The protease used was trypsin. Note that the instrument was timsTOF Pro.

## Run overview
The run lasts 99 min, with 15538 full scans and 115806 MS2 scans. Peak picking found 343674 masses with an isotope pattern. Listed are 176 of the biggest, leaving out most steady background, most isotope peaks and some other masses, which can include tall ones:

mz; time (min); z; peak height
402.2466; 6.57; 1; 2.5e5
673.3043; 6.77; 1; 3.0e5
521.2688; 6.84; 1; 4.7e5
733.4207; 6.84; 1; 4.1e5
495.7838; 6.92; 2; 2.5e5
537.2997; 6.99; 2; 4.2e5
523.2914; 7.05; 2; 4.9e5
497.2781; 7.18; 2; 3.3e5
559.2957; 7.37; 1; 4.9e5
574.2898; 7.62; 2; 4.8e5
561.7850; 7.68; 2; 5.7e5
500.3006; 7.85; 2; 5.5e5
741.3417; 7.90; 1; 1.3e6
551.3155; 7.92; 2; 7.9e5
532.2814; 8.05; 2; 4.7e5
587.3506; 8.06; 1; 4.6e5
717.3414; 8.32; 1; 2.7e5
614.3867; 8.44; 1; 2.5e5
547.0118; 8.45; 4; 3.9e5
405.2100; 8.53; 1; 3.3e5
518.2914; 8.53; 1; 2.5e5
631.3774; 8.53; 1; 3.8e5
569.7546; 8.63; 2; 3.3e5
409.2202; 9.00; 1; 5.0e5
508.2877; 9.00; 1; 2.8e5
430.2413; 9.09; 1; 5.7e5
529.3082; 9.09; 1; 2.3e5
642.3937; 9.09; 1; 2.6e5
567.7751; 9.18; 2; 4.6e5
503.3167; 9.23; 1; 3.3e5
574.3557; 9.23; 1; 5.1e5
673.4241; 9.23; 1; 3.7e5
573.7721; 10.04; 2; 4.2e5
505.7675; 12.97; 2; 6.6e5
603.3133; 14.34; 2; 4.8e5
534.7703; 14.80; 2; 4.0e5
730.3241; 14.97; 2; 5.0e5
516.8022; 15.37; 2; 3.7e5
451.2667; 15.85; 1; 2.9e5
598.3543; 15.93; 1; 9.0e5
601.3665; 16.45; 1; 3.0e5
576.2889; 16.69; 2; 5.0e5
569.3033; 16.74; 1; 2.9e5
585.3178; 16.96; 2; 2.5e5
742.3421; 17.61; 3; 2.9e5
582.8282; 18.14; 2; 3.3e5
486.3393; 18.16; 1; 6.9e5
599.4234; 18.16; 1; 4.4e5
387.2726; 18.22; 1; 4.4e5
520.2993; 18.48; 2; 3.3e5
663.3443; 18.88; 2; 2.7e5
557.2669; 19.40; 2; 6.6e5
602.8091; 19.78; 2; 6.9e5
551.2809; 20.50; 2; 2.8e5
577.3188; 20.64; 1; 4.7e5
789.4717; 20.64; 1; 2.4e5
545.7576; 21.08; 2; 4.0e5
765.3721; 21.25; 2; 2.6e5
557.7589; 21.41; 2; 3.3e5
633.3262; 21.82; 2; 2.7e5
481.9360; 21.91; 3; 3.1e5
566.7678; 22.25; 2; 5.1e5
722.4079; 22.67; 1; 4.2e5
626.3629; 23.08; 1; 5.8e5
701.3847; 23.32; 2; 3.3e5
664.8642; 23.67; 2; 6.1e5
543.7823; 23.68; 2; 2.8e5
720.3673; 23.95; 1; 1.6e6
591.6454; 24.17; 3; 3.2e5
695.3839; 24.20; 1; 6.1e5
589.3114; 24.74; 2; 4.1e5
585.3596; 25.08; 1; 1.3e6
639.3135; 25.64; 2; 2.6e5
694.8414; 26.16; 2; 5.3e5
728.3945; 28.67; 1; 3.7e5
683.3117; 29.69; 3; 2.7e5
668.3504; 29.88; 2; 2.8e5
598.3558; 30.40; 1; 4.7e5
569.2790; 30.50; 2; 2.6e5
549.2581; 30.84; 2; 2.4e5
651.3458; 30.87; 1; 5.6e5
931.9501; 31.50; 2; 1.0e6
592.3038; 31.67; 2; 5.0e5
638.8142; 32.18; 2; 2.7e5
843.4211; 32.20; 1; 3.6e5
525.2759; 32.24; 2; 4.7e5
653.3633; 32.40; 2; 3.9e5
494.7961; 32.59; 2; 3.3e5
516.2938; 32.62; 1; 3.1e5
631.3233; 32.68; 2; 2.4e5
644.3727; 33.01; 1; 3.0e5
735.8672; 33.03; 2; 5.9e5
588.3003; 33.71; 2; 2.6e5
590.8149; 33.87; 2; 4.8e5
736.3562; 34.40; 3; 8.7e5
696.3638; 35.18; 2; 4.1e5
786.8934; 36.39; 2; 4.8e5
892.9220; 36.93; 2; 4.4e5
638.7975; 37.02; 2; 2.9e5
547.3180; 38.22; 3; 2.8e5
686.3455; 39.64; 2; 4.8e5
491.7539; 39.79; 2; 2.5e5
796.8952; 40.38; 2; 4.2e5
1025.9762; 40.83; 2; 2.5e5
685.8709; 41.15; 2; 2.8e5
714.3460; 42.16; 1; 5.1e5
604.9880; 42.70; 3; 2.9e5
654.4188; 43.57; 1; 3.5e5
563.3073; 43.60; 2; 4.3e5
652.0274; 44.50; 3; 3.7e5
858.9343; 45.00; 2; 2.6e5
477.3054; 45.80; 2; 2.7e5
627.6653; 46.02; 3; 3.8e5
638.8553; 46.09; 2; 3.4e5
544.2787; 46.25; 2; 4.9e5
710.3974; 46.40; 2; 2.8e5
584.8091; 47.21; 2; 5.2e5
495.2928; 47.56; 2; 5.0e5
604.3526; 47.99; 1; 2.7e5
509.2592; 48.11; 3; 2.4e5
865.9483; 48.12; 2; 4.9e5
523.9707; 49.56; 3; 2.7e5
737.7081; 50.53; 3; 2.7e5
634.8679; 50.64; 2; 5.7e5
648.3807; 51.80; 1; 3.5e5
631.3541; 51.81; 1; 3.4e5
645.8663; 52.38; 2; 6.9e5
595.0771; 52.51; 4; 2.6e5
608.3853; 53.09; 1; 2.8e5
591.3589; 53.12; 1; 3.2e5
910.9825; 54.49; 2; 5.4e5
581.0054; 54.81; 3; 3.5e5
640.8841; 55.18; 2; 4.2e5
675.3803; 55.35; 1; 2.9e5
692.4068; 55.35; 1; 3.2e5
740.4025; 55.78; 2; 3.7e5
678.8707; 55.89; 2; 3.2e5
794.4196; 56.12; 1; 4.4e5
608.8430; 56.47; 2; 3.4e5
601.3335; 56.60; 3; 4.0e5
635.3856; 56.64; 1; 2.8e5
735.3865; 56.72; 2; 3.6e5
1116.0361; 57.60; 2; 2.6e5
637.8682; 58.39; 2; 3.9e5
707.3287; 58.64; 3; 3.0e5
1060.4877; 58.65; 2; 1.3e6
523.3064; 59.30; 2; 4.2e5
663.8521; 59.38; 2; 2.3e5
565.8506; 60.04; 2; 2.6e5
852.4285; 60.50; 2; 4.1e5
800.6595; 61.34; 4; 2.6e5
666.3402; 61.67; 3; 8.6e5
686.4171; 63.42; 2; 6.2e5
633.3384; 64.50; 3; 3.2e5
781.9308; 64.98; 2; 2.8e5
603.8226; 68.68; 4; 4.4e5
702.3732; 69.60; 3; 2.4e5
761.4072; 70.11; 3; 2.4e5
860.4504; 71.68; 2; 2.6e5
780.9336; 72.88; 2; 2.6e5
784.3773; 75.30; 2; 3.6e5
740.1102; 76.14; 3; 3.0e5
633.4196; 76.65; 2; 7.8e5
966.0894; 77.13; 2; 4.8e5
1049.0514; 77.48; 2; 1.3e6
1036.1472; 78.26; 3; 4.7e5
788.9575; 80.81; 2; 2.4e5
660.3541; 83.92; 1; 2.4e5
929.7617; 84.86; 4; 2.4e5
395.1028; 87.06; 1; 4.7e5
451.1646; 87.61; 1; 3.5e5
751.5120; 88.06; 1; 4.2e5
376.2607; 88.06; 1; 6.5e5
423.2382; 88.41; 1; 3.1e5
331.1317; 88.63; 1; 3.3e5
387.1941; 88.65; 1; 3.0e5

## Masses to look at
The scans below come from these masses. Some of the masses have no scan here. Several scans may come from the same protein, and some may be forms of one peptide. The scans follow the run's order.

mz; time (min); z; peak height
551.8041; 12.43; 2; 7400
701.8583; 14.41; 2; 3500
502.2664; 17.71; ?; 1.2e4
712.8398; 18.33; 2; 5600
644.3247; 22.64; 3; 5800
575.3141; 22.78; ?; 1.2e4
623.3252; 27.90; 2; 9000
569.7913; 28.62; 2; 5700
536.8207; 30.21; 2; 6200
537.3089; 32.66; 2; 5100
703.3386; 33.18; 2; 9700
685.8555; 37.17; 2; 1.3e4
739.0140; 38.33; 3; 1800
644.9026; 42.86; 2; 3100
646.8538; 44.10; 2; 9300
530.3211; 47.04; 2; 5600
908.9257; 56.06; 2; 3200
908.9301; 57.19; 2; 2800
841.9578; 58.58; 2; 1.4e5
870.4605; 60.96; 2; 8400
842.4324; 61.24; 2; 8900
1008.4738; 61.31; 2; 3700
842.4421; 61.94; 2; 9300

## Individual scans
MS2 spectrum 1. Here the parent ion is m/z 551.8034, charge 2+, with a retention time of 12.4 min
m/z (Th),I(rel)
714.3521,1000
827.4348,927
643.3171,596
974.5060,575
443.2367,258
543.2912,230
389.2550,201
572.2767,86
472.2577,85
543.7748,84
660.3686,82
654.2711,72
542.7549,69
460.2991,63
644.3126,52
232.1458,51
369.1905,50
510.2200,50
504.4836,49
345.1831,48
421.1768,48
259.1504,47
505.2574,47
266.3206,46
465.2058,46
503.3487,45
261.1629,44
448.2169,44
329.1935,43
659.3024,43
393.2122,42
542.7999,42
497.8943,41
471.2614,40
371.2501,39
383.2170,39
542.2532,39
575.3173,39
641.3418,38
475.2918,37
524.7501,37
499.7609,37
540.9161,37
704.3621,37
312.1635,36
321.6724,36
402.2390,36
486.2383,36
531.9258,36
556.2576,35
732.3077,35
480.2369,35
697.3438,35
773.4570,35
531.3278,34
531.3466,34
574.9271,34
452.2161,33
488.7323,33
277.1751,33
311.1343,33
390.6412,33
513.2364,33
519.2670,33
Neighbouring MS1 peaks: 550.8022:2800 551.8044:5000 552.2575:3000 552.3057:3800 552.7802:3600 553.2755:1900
Rank 1: [Gln->pyro-Glu]-QFALEAALTR, about even
Annotated peaks: 714.3521 b7, 827.4348 b8, 643.3171 b6, 443.2367 b4, 543.2912 p-NH3++, 389.2550 y3, 572.2767 b5, 660.3686 y6, 460.2991 y4, 542.7999 p-H2O++, 371.2501 y3-H2O, 773.4570 y7, 531.3278 y5

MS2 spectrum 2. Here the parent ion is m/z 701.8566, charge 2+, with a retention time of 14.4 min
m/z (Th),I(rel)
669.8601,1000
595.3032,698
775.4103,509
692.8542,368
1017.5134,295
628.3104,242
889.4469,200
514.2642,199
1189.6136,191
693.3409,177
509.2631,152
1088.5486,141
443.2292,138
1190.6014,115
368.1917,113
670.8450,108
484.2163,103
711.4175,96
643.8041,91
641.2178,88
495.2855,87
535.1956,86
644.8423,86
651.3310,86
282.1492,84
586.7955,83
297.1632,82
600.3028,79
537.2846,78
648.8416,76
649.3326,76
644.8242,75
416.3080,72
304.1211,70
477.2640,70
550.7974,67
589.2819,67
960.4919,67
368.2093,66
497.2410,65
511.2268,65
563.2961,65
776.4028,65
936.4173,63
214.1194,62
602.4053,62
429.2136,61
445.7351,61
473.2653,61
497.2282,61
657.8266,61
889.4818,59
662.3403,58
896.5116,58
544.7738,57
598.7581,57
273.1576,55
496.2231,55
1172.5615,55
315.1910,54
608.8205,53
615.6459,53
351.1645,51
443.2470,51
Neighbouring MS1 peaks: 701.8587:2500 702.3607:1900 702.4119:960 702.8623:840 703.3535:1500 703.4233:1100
Rank 1: NVTAGANPM[Oxidation]DLKR, almost certain
Annotated peaks: 669.8601 p-CH4SO++, 595.3032 y11++, 775.4103 y6, 692.8542 p-H2O++, 1017.5134 y9, 628.3104 b7, 889.4469 y7, 514.2642 b6, 1189.6136 y11, 693.3409 p-NH3++, 509.2631 y9++, 1088.5486 y10, 443.2292 b5, 368.1917 b4-H2O, 711.4175 y6-CH4SO, 644.8423 y12++, 586.7955 y11-NH3++, 477.2640 y9-CH4SO++, 960.4919 y8, 497.2410 b6-NH3, 214.1194 b2, 544.7738 y10++, 1172.5615 y11-NH3

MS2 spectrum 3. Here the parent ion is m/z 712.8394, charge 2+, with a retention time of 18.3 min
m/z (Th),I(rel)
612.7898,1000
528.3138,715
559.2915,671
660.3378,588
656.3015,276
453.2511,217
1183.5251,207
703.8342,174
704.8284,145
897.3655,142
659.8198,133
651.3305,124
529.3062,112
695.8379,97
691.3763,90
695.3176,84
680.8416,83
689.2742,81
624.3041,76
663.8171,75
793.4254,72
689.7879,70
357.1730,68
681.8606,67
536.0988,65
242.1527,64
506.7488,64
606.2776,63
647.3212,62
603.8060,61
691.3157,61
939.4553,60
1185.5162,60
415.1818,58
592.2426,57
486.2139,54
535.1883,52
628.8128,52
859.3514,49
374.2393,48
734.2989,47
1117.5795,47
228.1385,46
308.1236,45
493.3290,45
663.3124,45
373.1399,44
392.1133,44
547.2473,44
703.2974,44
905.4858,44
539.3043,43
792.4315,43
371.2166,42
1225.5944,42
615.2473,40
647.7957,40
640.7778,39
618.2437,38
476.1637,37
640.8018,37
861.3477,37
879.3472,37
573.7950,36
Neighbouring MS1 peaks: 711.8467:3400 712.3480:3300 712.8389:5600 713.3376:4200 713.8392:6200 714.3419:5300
Rank 1: IQDEM[Oxidation]TYPGQVK, almost certain
Annotated peaks: 528.3138 y5, 656.3015 y11++, 1183.5251 y10, 703.8342 p-H2O++, 897.3655 b7, 691.3763 y6, 680.8416 p-CH4SO++, 357.1730 b3, 242.1527 b2, 939.4553 y8, 486.2139 b4, 374.2393 y3, 734.2989 b6, 392.1133 internal DEM[Oxidation], 792.4315 y7, 615.2473 b5-H2O, 647.7957 y11-NH3++, 879.3472 b7-H2O

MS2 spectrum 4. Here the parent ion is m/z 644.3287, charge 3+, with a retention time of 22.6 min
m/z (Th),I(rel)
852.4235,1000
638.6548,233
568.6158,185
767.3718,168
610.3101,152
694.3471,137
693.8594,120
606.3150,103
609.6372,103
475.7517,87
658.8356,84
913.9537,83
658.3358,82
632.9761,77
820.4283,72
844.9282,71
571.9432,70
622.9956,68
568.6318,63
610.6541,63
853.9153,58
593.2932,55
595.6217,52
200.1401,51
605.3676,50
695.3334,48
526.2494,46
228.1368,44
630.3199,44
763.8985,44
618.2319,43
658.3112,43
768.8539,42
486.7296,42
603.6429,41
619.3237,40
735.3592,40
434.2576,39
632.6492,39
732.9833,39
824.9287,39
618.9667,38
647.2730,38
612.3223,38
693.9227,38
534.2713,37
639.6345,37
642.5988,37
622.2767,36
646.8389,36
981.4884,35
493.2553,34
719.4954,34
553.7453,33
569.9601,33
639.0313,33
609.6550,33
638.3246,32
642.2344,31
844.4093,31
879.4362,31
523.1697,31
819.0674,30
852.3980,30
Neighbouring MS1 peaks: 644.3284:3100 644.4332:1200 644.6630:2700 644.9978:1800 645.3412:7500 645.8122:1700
Rank 1: NIGIM[Oxidation]AHIDAGKTTTSER, highly likely
Annotated peaks: 852.4235 y16++, 638.6548 p-NH3+++, 767.3718 y14++, 610.3101 b12-H2O++, 694.3471 y6, 693.8594 y13++, 606.3150 y17+++, 475.7517 y9++, 658.8356 y12++ isotope, 658.3358 y12++, 820.4283 y16-CH4SO++, 622.9956 p-CH4SO+++, 593.2932 y5, 200.1401 a2, 228.1368 b2, 619.3237 b12++, 735.3592 b7-H2O, 981.4884 b9, 638.3246 p-H2O+++

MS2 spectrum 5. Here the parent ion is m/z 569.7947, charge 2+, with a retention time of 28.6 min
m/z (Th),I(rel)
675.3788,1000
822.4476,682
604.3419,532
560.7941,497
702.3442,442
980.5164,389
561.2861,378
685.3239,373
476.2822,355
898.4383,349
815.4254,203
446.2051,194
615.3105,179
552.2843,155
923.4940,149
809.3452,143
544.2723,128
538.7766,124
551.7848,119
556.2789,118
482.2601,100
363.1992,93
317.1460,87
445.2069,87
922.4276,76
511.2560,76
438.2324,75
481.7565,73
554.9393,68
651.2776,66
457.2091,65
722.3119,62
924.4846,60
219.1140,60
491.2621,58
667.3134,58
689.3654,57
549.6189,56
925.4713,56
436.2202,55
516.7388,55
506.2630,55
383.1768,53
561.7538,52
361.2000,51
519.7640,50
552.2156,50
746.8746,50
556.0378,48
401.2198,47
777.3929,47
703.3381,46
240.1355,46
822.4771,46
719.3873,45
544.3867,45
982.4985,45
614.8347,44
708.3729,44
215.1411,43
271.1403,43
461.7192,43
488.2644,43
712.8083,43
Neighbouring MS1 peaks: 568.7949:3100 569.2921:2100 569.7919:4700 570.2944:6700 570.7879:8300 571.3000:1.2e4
Rank 1: SAGTFAQLTSR, more likely than not
Annotated peaks: 675.3788 y6, 822.4476 y7, 604.3419 y5, 560.7941 p-H2O++, 980.5164 y9, 561.2861 p-NH3++, 476.2822 y4, 446.2051 b5-H2O, 923.4940 y8, 363.1992 y3, 317.1460 b4, 481.7565 y9-H2O++, 219.1140 internal FA, 215.1411 internal LT

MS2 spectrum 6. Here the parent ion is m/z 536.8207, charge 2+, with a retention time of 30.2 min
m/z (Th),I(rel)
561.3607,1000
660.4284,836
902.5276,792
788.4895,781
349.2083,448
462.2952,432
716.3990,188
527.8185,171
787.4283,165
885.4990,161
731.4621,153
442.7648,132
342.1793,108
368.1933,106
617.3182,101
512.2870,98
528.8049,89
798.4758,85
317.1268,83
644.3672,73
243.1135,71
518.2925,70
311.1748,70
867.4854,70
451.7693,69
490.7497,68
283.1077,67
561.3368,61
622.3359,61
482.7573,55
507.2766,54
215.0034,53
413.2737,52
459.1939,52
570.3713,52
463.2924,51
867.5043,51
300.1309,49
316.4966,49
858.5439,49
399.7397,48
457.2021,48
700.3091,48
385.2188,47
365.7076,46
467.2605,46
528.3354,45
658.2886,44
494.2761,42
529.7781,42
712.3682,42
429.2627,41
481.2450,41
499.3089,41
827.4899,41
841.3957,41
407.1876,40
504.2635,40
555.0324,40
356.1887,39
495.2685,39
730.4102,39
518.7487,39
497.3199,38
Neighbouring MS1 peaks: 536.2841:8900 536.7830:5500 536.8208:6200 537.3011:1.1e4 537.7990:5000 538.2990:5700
Rank 1: GLNGAVVITTK, almost certain
Annotated peaks: 561.3607 y5, 660.4284 y6, 902.5276 y9, 788.4895 y8, 349.2083 y3, 462.2952 y4, 527.8185 p-H2O++, 885.4990 y9-NH3, 731.4621 y7, 442.7648 y9-H2O++, 342.1793 b4, 512.2870 b6, 451.7693 y9++, 413.2737 internal VVIT, 494.2761 b6-H2O, 499.3089 y10-H2O++

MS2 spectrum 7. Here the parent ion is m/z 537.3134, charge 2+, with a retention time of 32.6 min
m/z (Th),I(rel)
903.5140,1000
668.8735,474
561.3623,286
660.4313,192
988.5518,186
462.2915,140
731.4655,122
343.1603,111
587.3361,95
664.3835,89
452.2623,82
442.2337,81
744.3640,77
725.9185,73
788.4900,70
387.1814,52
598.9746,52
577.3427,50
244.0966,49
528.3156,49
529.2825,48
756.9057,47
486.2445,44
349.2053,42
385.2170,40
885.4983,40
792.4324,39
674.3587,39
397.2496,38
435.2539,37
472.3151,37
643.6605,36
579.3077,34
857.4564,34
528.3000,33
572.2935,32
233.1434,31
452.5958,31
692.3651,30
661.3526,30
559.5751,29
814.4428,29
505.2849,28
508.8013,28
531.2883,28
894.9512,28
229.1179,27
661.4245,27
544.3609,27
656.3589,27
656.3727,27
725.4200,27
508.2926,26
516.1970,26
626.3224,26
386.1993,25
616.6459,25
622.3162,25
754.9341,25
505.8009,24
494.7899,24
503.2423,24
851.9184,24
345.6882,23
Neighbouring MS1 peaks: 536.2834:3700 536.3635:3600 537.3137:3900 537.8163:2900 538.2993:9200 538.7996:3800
Against scan 6, this peptide measures about 0.99 Da heavier. Shared peaks include scan 6's y3, y4, y5, y6, y7 and y8. Shifted by that mass, divided by the ion's charge: that scan's b4 to 343.1603, y9 to 903.5140, y9++ to 452.2623.
Rank 1: GLN[Deamidated]GAVVITTK, almost certain
Annotated peaks: 903.5140 y9, 561.3623 y5, 660.4313 y6, 462.2915 y4, 731.4655 y7, 343.1603 b4, 452.2623 y9++, 788.4900 y8, 528.3156 p-H2O++, 349.2053 y3, 885.4983 y9-H2O, 508.8013 y10++, 229.1179 internal LN[Deamidated], 725.4200 b8

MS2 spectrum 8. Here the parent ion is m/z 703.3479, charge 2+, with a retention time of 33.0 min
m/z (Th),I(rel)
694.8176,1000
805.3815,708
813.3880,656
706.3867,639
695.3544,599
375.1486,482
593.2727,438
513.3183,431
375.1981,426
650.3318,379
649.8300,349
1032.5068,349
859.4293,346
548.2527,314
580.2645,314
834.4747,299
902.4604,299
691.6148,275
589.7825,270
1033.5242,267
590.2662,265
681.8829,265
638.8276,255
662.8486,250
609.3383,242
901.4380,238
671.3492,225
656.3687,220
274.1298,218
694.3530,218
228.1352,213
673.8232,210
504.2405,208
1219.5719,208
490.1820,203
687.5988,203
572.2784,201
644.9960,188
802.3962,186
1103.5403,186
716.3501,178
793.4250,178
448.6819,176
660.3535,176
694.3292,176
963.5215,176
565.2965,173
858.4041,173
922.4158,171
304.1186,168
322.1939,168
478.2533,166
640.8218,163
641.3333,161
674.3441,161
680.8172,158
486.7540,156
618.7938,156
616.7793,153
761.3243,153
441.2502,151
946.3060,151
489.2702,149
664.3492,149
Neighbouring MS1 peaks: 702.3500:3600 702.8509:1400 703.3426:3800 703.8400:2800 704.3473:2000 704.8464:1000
Rank 1: [Carbamidomethyl]-IGFEGGQM[Oxidation]PLQR, about even
Annotated peaks: 513.3183 y4, 375.1981 b3, 902.4604 y8, 589.7825 y10++, 671.3492 p-CH4SO++, 694.3530 p-H2O++, 228.1352 b2, 504.2405 b4, 1103.5403 b10, 660.3535 y5

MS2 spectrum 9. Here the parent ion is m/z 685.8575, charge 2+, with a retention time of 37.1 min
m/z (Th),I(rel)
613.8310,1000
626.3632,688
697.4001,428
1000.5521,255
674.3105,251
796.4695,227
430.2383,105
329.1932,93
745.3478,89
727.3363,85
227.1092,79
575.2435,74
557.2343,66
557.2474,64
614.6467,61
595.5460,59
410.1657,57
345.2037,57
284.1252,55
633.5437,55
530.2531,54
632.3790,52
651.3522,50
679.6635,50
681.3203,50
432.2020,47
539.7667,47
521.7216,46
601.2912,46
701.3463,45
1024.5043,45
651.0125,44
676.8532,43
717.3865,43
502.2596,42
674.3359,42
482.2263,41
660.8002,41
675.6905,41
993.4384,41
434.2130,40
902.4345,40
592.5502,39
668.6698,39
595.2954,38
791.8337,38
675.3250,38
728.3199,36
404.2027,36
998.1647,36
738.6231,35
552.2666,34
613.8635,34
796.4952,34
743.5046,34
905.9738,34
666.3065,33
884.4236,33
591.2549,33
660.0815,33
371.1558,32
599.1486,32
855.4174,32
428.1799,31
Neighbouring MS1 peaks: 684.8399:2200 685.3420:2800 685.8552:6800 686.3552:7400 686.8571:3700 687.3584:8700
Rank 1: unknown

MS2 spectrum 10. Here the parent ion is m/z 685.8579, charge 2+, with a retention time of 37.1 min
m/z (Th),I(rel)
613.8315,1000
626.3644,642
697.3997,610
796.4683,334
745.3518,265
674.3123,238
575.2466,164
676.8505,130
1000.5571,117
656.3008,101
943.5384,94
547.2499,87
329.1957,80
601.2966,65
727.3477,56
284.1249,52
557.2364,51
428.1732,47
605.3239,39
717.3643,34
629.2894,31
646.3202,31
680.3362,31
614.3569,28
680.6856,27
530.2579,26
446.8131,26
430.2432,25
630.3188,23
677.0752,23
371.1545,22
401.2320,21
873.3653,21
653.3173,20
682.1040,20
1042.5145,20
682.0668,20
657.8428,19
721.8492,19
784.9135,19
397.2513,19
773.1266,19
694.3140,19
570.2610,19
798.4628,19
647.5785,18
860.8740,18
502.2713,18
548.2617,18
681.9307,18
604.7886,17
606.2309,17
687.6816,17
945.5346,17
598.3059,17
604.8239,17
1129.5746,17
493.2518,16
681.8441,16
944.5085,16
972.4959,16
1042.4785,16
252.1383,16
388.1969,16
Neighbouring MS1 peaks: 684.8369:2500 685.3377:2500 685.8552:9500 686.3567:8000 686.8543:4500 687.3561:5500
Rank 1: no confident match

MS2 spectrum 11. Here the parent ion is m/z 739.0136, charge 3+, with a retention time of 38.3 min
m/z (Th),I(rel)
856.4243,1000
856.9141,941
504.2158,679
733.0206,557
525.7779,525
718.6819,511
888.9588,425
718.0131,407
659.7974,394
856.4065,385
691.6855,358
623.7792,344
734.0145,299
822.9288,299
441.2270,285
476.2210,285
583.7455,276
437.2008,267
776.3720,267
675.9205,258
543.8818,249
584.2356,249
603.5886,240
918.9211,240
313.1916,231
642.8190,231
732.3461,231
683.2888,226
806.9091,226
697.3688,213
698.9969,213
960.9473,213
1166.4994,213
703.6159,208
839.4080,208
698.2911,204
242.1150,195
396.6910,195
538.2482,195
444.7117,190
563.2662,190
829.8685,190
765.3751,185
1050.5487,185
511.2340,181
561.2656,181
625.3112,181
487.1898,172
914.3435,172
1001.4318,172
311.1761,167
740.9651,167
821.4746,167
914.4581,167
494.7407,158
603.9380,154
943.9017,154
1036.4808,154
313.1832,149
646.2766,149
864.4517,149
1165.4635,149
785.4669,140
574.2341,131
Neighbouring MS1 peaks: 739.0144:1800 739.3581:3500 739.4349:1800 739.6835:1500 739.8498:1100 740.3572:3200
Rank 1: M[Oxidation]DQIPSKDSM[Oxidation]PGSLYSDLAK, about even
Annotated peaks: 504.2158 b4, 733.0206 p-H2O+++, 525.7779 y10++, 856.4065 y16++, 476.2210 a4, 584.2356 b5-NH3, 642.8190 y12++, 242.1150 internal PGS, 1050.5487 y10, 487.1898 b4-NH3, 1001.4318 b9-NH3, 1165.4635 b10, 574.2341 b10-H2O++

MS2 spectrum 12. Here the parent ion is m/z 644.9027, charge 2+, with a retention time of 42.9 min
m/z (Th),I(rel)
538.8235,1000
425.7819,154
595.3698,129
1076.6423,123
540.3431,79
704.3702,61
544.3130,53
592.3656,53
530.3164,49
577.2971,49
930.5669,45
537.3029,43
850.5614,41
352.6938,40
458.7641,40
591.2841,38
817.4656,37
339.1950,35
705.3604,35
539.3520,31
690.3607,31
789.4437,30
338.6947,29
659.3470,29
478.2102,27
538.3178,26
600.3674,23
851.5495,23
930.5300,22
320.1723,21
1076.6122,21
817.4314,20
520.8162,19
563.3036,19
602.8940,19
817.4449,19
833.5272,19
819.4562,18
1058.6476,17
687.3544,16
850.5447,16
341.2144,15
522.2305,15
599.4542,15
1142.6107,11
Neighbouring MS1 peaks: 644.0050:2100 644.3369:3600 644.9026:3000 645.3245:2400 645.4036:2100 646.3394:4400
Rank 1: VIPEHNLLLIK, highly likely
Annotated peaks: 538.8235 y9++, 425.7819 y7++, 595.3698 y10++, 1076.6423 y9, 704.3702 internal PEHNLL, 530.3164 y9-NH3++, 458.7641 b8++, 591.2841 internal PEHNL, 690.3607 b6, 833.5272 y7-NH3, 1058.6476 y9-H2O, 850.5447 y7, 599.4542 y5

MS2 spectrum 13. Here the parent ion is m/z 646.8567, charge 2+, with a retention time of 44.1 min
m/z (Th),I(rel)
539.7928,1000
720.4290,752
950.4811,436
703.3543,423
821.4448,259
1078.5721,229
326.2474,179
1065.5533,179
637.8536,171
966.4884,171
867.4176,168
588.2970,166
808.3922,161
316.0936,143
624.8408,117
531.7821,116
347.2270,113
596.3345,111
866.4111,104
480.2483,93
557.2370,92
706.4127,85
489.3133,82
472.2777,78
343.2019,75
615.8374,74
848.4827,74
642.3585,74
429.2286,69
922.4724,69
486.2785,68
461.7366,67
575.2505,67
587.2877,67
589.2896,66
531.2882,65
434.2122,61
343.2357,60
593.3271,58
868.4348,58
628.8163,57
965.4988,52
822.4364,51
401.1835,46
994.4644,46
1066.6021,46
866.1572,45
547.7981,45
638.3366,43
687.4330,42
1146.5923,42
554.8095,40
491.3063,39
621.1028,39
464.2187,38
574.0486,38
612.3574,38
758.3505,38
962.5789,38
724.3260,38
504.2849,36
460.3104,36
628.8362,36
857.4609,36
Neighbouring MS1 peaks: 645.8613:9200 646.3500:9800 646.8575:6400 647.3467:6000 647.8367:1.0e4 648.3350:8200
Rank 1: TLKEDILEGFK, almost certain
Annotated peaks: 539.7928 y9++, 950.4811 y8, 821.4448 y7, 1078.5721 y9, 637.8536 p-H2O++, 596.3345 y10++, 480.2483 y4, 706.4127 y6, 472.2777 b4, 531.2882 y9-NH3++, 343.2357 b3, 593.3271 y5, 638.3366 p-NH3++, 1146.5923 b10

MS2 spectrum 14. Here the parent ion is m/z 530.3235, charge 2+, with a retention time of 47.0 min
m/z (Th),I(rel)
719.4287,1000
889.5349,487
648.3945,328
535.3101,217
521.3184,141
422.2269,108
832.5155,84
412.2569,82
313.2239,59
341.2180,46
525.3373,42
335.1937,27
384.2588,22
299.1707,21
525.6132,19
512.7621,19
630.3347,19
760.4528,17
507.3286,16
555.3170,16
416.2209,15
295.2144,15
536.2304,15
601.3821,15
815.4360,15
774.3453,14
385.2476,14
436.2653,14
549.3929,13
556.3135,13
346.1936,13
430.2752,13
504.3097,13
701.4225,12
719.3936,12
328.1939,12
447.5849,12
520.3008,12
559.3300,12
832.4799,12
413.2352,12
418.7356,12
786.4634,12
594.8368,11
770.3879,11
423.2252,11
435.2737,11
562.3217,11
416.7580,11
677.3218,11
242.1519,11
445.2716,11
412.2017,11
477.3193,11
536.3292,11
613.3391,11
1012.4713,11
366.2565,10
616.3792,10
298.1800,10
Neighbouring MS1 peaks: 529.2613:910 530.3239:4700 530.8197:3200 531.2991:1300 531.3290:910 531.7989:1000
Rank 1: GLGIAIISTSK, almost certain
Annotated peaks: 719.4287 y7, 889.5349 y9, 648.3945 y6, 535.3101 y5, 521.3184 p-H2O++, 422.2269 y4, 832.5155 y8, 412.2569 b5, 313.2239 a4, 341.2180 b4, 525.3373 b6, 335.1937 y3, 384.2588 a5, 507.3286 b6-H2O, 385.2476 internal AIIS, 436.2653 y9-H2O++, 701.4225 y7-H2O, 416.7580 y8++, 242.1519 internal GIA, 445.2716 y9++

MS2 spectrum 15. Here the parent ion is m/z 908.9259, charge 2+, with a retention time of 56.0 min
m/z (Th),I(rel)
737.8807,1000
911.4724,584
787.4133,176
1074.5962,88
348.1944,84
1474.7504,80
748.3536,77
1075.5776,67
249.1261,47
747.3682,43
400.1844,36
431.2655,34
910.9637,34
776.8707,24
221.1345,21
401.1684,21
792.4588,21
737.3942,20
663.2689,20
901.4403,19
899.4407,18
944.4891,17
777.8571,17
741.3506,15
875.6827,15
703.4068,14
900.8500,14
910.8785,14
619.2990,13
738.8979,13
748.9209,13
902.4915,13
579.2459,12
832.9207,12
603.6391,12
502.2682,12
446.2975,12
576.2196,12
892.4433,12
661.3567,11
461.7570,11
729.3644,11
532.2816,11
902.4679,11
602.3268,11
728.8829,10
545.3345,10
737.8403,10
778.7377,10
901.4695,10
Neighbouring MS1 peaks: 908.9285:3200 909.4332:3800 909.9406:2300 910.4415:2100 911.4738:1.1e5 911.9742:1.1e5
Rank 1: no peptide assigned

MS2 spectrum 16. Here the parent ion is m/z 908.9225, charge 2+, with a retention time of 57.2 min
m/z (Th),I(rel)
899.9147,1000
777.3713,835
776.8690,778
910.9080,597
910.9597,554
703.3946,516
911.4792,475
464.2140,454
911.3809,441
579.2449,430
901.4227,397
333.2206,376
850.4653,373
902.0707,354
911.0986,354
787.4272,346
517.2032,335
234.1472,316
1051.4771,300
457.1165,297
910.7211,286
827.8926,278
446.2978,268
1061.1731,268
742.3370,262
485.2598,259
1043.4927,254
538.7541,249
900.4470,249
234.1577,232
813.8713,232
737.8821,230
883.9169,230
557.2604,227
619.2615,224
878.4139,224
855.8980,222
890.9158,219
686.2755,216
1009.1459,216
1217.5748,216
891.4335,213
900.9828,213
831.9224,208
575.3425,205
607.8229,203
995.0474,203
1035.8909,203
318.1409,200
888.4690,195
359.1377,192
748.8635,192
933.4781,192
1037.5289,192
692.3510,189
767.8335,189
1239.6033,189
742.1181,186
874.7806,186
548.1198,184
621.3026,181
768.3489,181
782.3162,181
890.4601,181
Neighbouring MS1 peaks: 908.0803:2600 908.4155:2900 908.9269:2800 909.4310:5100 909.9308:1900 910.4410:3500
Rank 1: YTAQDW[Oxidation]EGFQELVSK, more likely than not
Annotated peaks: 899.9147 p-H2O++, 777.3713 y13++ isotope, 776.8690 y13++, 703.3946 y6, 464.2140 b4, 579.2449 b5, 850.4653 y7, 517.2032 internal AQDW[Oxidation], 234.1472 y2, 446.2978 y4, 575.3425 y5, 318.1409 b3-H2O, 768.3489 y13-NH3++, 890.4601 y8-NH3

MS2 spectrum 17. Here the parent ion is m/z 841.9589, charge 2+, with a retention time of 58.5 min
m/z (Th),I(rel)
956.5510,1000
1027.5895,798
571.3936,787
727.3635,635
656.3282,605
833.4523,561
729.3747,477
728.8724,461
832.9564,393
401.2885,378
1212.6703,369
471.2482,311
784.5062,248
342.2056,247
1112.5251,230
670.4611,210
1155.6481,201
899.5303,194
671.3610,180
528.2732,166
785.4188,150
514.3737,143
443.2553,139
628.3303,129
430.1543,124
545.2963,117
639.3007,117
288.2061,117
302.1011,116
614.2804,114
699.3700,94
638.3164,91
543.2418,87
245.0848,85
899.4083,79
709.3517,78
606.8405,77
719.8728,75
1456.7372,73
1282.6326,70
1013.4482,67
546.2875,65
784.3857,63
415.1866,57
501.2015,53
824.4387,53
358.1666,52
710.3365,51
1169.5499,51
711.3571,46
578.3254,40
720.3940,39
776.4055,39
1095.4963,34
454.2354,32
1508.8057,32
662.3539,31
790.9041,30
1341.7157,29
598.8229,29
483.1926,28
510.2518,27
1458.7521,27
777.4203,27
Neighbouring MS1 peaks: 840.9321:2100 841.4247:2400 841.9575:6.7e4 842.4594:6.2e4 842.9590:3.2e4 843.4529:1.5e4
Rank 1: LLDQGEAGDNVGLLLR, almost certain
Annotated peaks: 956.5510 y9, 1027.5895 y10, 571.3936 y5, 727.3635 b7, 656.3282 b6, 833.4523 p-NH3++, 729.3747 y14++ isotope, 728.8724 y14++, 832.9564 p-H2O++, 401.2885 y3, 784.5062 y7, 342.2056 b3, 1112.5251 b11, 670.4611 y6, 899.5303 y8, 671.3610 y13++, 785.4188 y15++, 514.3737 y4, 628.3303 a6, 639.3007 b6-NH3, 288.2061 y2, 699.3700 a7, 638.3164 b6-H2O, 899.4083 b9, 709.3517 b7-H2O, 719.8728 y14-H2O++, 1456.7372 y14, 1282.6326 b13, 1013.4482 b10, 784.3857 b8, 710.3365 b7-NH3, 1169.5499 b12, 776.4055 y15-H2O++, 1095.4963 b11-NH3, 1508.8057 b15, 662.3539 y13-H2O++, 1341.7157 y13, 598.8229 y12-NH3++, 510.2518 b5-NH3

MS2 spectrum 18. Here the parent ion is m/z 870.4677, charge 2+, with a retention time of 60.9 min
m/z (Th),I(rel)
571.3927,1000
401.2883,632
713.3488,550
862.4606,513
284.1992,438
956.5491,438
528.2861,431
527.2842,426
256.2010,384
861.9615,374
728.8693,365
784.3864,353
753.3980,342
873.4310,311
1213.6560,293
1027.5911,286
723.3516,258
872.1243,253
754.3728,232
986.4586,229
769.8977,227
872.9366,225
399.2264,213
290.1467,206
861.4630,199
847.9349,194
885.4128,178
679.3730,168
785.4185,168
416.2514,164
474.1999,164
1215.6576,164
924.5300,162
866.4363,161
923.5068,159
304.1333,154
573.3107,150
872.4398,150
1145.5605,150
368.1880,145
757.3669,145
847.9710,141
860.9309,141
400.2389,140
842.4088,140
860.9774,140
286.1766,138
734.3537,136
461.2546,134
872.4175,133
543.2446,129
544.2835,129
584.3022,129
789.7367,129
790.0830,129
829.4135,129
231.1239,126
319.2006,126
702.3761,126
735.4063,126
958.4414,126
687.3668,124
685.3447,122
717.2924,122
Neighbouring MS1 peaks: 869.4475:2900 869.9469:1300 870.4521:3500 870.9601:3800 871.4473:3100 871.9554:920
Against scan 17, the neutral mass is about 57.02 Da heavier. Recurring here: scan 17's y3, y5, y9, y10, y14++ and y15++. Shifted by that mass: that scan's b3 to 399.2264, b6 to 713.3488, b7 to 784.3864.
Rank 1: [Carbamidomethyl]-LLDQGEAGDNVGLLLR, highly likely
Annotated peaks: 571.3927 y5, 401.2883 y3, 713.3488 b6, 862.4606 p-NH3++ isotope, 284.1992 b2, 956.5491 y9, 527.2842 b4, 256.2010 a2, 861.9615 p-NH3++, 728.8693 y14++, 784.3864 b7, 1213.6560 y12, 1027.5911 y10, 399.2264 b3, 861.4630 p-H2O++, 785.4185 y15++, 584.3022 b5

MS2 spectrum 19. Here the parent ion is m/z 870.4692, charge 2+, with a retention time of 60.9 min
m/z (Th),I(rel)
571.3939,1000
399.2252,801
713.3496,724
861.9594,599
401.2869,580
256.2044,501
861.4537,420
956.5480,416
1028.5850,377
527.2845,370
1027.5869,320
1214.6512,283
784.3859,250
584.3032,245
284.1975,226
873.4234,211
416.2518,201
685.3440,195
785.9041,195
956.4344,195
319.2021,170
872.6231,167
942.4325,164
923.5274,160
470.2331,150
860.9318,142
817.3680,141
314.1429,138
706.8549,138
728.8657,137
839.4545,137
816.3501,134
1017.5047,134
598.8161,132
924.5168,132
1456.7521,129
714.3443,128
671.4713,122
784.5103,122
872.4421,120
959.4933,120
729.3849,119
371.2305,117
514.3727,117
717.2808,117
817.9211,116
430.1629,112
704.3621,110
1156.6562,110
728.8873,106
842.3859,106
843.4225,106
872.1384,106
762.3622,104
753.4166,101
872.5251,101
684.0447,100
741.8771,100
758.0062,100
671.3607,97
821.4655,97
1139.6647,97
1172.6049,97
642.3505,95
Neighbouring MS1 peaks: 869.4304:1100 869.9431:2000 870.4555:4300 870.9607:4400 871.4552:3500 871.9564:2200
The same precursor as scan 18 and at about the same time. Recurring here: scan 18's b5, b6, b7, y3, y5, y9, y10 and y14++.
Rank 1: [Carbamidomethyl]-LLDQGEAGDNVGLLLR, more likely than not
Annotated peaks: 571.3939 y5, 399.2252 b3, 713.3496 b6, 861.9594 p-NH3++, 401.2869 y3, 256.2044 a2, 861.4537 p-H2O++, 956.5480 y9, 1028.5850 y10 isotope, 527.2845 b4, 1027.5869 y10, 784.3859 b7, 584.3032 b5, 284.1975 b2, 956.4344 b9, 728.8657 y14++, 598.8161 y12-NH3++, 1456.7521 y14, 784.5103 y7, 371.2305 a3, 514.3727 y4, 671.3607 y13++

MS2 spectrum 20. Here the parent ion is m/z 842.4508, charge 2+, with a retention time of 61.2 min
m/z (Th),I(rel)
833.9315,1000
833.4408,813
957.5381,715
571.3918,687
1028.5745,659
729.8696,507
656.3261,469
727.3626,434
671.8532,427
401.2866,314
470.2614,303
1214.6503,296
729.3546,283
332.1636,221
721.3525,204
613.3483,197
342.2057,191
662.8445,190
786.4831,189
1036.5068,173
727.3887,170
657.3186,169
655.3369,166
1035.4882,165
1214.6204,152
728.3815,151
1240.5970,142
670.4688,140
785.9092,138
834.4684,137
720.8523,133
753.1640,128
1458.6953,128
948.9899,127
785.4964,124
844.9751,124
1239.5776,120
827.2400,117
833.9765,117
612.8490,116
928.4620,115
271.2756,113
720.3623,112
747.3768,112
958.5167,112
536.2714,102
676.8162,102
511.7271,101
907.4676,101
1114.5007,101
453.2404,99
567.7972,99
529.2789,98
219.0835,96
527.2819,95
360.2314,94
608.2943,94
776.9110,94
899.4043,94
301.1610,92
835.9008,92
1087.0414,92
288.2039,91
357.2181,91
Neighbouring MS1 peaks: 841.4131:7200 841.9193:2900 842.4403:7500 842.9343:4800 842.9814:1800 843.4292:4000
Compared with scan 17, the neutral mass is about 0.98 Da heavier. Recurring here: scan 17's b3, b6, b7, b9, y2, y3, y5 and y6. Shifted by that mass, divided by the ion's charge: scan 17's y7 to 785.4964, y9 to 957.5381, y10 to 1028.5745, y13++ to 671.8532, y14++ to 729.3546.
Rank 1: LLDQGEAGDN[Deamidated]VGLLLR, almost certain
Annotated peaks: 833.9315 p-NH3++, 833.4408 p-H2O++, 957.5381 y9, 571.3918 y5, 1028.5745 y10, 656.3261 b6, 727.3626 b7, 671.8532 y13++, 401.2866 y3, 470.2614 b4, 1214.6503 y12, 729.3546 y14++, 721.3525 y14-NH3++ isotope, 342.2057 b3, 662.8445 y13-H2O++, 670.4688 y6, 785.9092 y15++, 720.8523 y14-NH3++, 785.4964 y7, 720.3623 y14-H2O++, 453.2404 b4-NH3, 527.2819 b5, 776.9110 y15-H2O++, 899.4043 b9, 288.2039 y2

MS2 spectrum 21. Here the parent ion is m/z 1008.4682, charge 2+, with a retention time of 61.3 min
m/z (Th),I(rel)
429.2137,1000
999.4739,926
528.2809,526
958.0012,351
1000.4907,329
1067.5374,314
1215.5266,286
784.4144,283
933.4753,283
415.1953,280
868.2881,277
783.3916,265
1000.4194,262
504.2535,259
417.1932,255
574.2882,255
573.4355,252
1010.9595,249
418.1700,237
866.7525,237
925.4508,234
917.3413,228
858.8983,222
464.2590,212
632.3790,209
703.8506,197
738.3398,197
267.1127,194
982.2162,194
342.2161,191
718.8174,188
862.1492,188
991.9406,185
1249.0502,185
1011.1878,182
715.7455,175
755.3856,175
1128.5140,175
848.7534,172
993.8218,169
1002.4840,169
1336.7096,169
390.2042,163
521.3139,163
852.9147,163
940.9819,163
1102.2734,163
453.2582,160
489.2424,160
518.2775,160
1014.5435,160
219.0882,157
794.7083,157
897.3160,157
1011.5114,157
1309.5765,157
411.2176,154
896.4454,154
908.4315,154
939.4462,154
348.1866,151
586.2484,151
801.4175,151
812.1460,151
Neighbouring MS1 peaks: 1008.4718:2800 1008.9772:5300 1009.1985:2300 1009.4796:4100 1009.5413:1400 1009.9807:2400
Rank 1: WLEVSSVSNFDTYQANR, highly likely
Annotated peaks: 429.2137 b3, 999.4739 p-H2O++, 528.2809 b4, 1215.5266 y10, 783.3916 b7-H2O, 858.8983 y15++, 1128.5140 y9, 1002.4840 b9, 801.4175 b7

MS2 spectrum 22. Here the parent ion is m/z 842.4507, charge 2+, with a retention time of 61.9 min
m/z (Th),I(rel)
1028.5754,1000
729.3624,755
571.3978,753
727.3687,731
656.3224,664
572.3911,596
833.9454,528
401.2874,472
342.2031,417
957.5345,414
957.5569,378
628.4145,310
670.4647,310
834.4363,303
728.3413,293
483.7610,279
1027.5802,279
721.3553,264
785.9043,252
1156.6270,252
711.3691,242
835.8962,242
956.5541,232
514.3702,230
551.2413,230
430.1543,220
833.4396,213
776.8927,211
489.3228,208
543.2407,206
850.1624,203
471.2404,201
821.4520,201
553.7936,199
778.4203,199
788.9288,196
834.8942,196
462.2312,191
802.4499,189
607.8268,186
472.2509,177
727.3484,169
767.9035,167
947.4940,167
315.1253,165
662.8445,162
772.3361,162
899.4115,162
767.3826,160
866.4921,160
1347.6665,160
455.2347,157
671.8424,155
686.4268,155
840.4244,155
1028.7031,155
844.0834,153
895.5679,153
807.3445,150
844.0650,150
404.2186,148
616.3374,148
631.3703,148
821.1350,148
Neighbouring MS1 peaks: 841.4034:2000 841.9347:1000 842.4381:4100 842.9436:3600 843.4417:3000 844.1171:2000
Same precursor as scan 20. Recurring here: scan 20's y3, y5, y6, y9, y10, y13++, y14++ and y15++.
Rank 1: LLDQGEAGDN[Deamidated]VGLLLR, almost certain
Annotated peaks: 1028.5754 y10, 729.3624 y14++, 571.3978 y5, 727.3687 b7, 656.3224 b6, 833.9454 p-NH3++, 401.2874 y3, 342.2031 b3, 957.5345 y9, 670.4647 y6, 785.9043 y15++, 514.3702 y4, 430.1543 internal DQGE, 833.4396 p-H2O++, 776.8927 y15-H2O++, 607.8268 y12++, 662.8445 y13-H2O++, 899.4115 b9, 671.8424 y13++

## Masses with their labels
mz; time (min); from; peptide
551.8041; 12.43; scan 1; [Gln->pyro-Glu]-QFALEAALTR (uncertain)
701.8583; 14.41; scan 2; NVTAGANPM[Oxidation]DLKR
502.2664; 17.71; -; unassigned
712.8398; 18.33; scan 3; IQDEM[Oxidation]TYPGQVK
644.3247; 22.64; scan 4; NIGIM[Oxidation]AHIDAGKTTTSER
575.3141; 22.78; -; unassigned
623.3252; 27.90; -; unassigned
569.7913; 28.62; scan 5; SAGTFAQLTSR (uncertain)
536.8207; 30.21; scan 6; GLNGAVVITTK
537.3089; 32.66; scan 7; GLN[Deamidated]GAVVITTK
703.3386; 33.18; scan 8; [Carbamidomethyl]-IGFEGGQM[Oxidation]PLQR (only a guess)
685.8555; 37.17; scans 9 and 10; unassigned
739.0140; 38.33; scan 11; M[Oxidation]DQIPSKDSM[Oxidation]PGSLYSDLAK (uncertain)
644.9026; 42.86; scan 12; VIPEHNLLLIK
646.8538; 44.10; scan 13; TLKEDILEGFK
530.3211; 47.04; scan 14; GLGIAIISTSK
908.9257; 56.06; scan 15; unassigned
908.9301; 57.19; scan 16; YTAQDW[Oxidation]EGFQELVSK (uncertain)
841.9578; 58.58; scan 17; LLDQGEAGDNVGLLLR
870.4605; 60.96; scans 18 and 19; [Carbamidomethyl]-LLDQGEAGDNVGLLLR
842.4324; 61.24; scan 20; LLDQGEAGDN[Deamidated]VGLLLR
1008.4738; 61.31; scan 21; WLEVSSVSNFDTYQANR
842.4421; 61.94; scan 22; LLDQGEAGDN[Deamidated]VGLLLR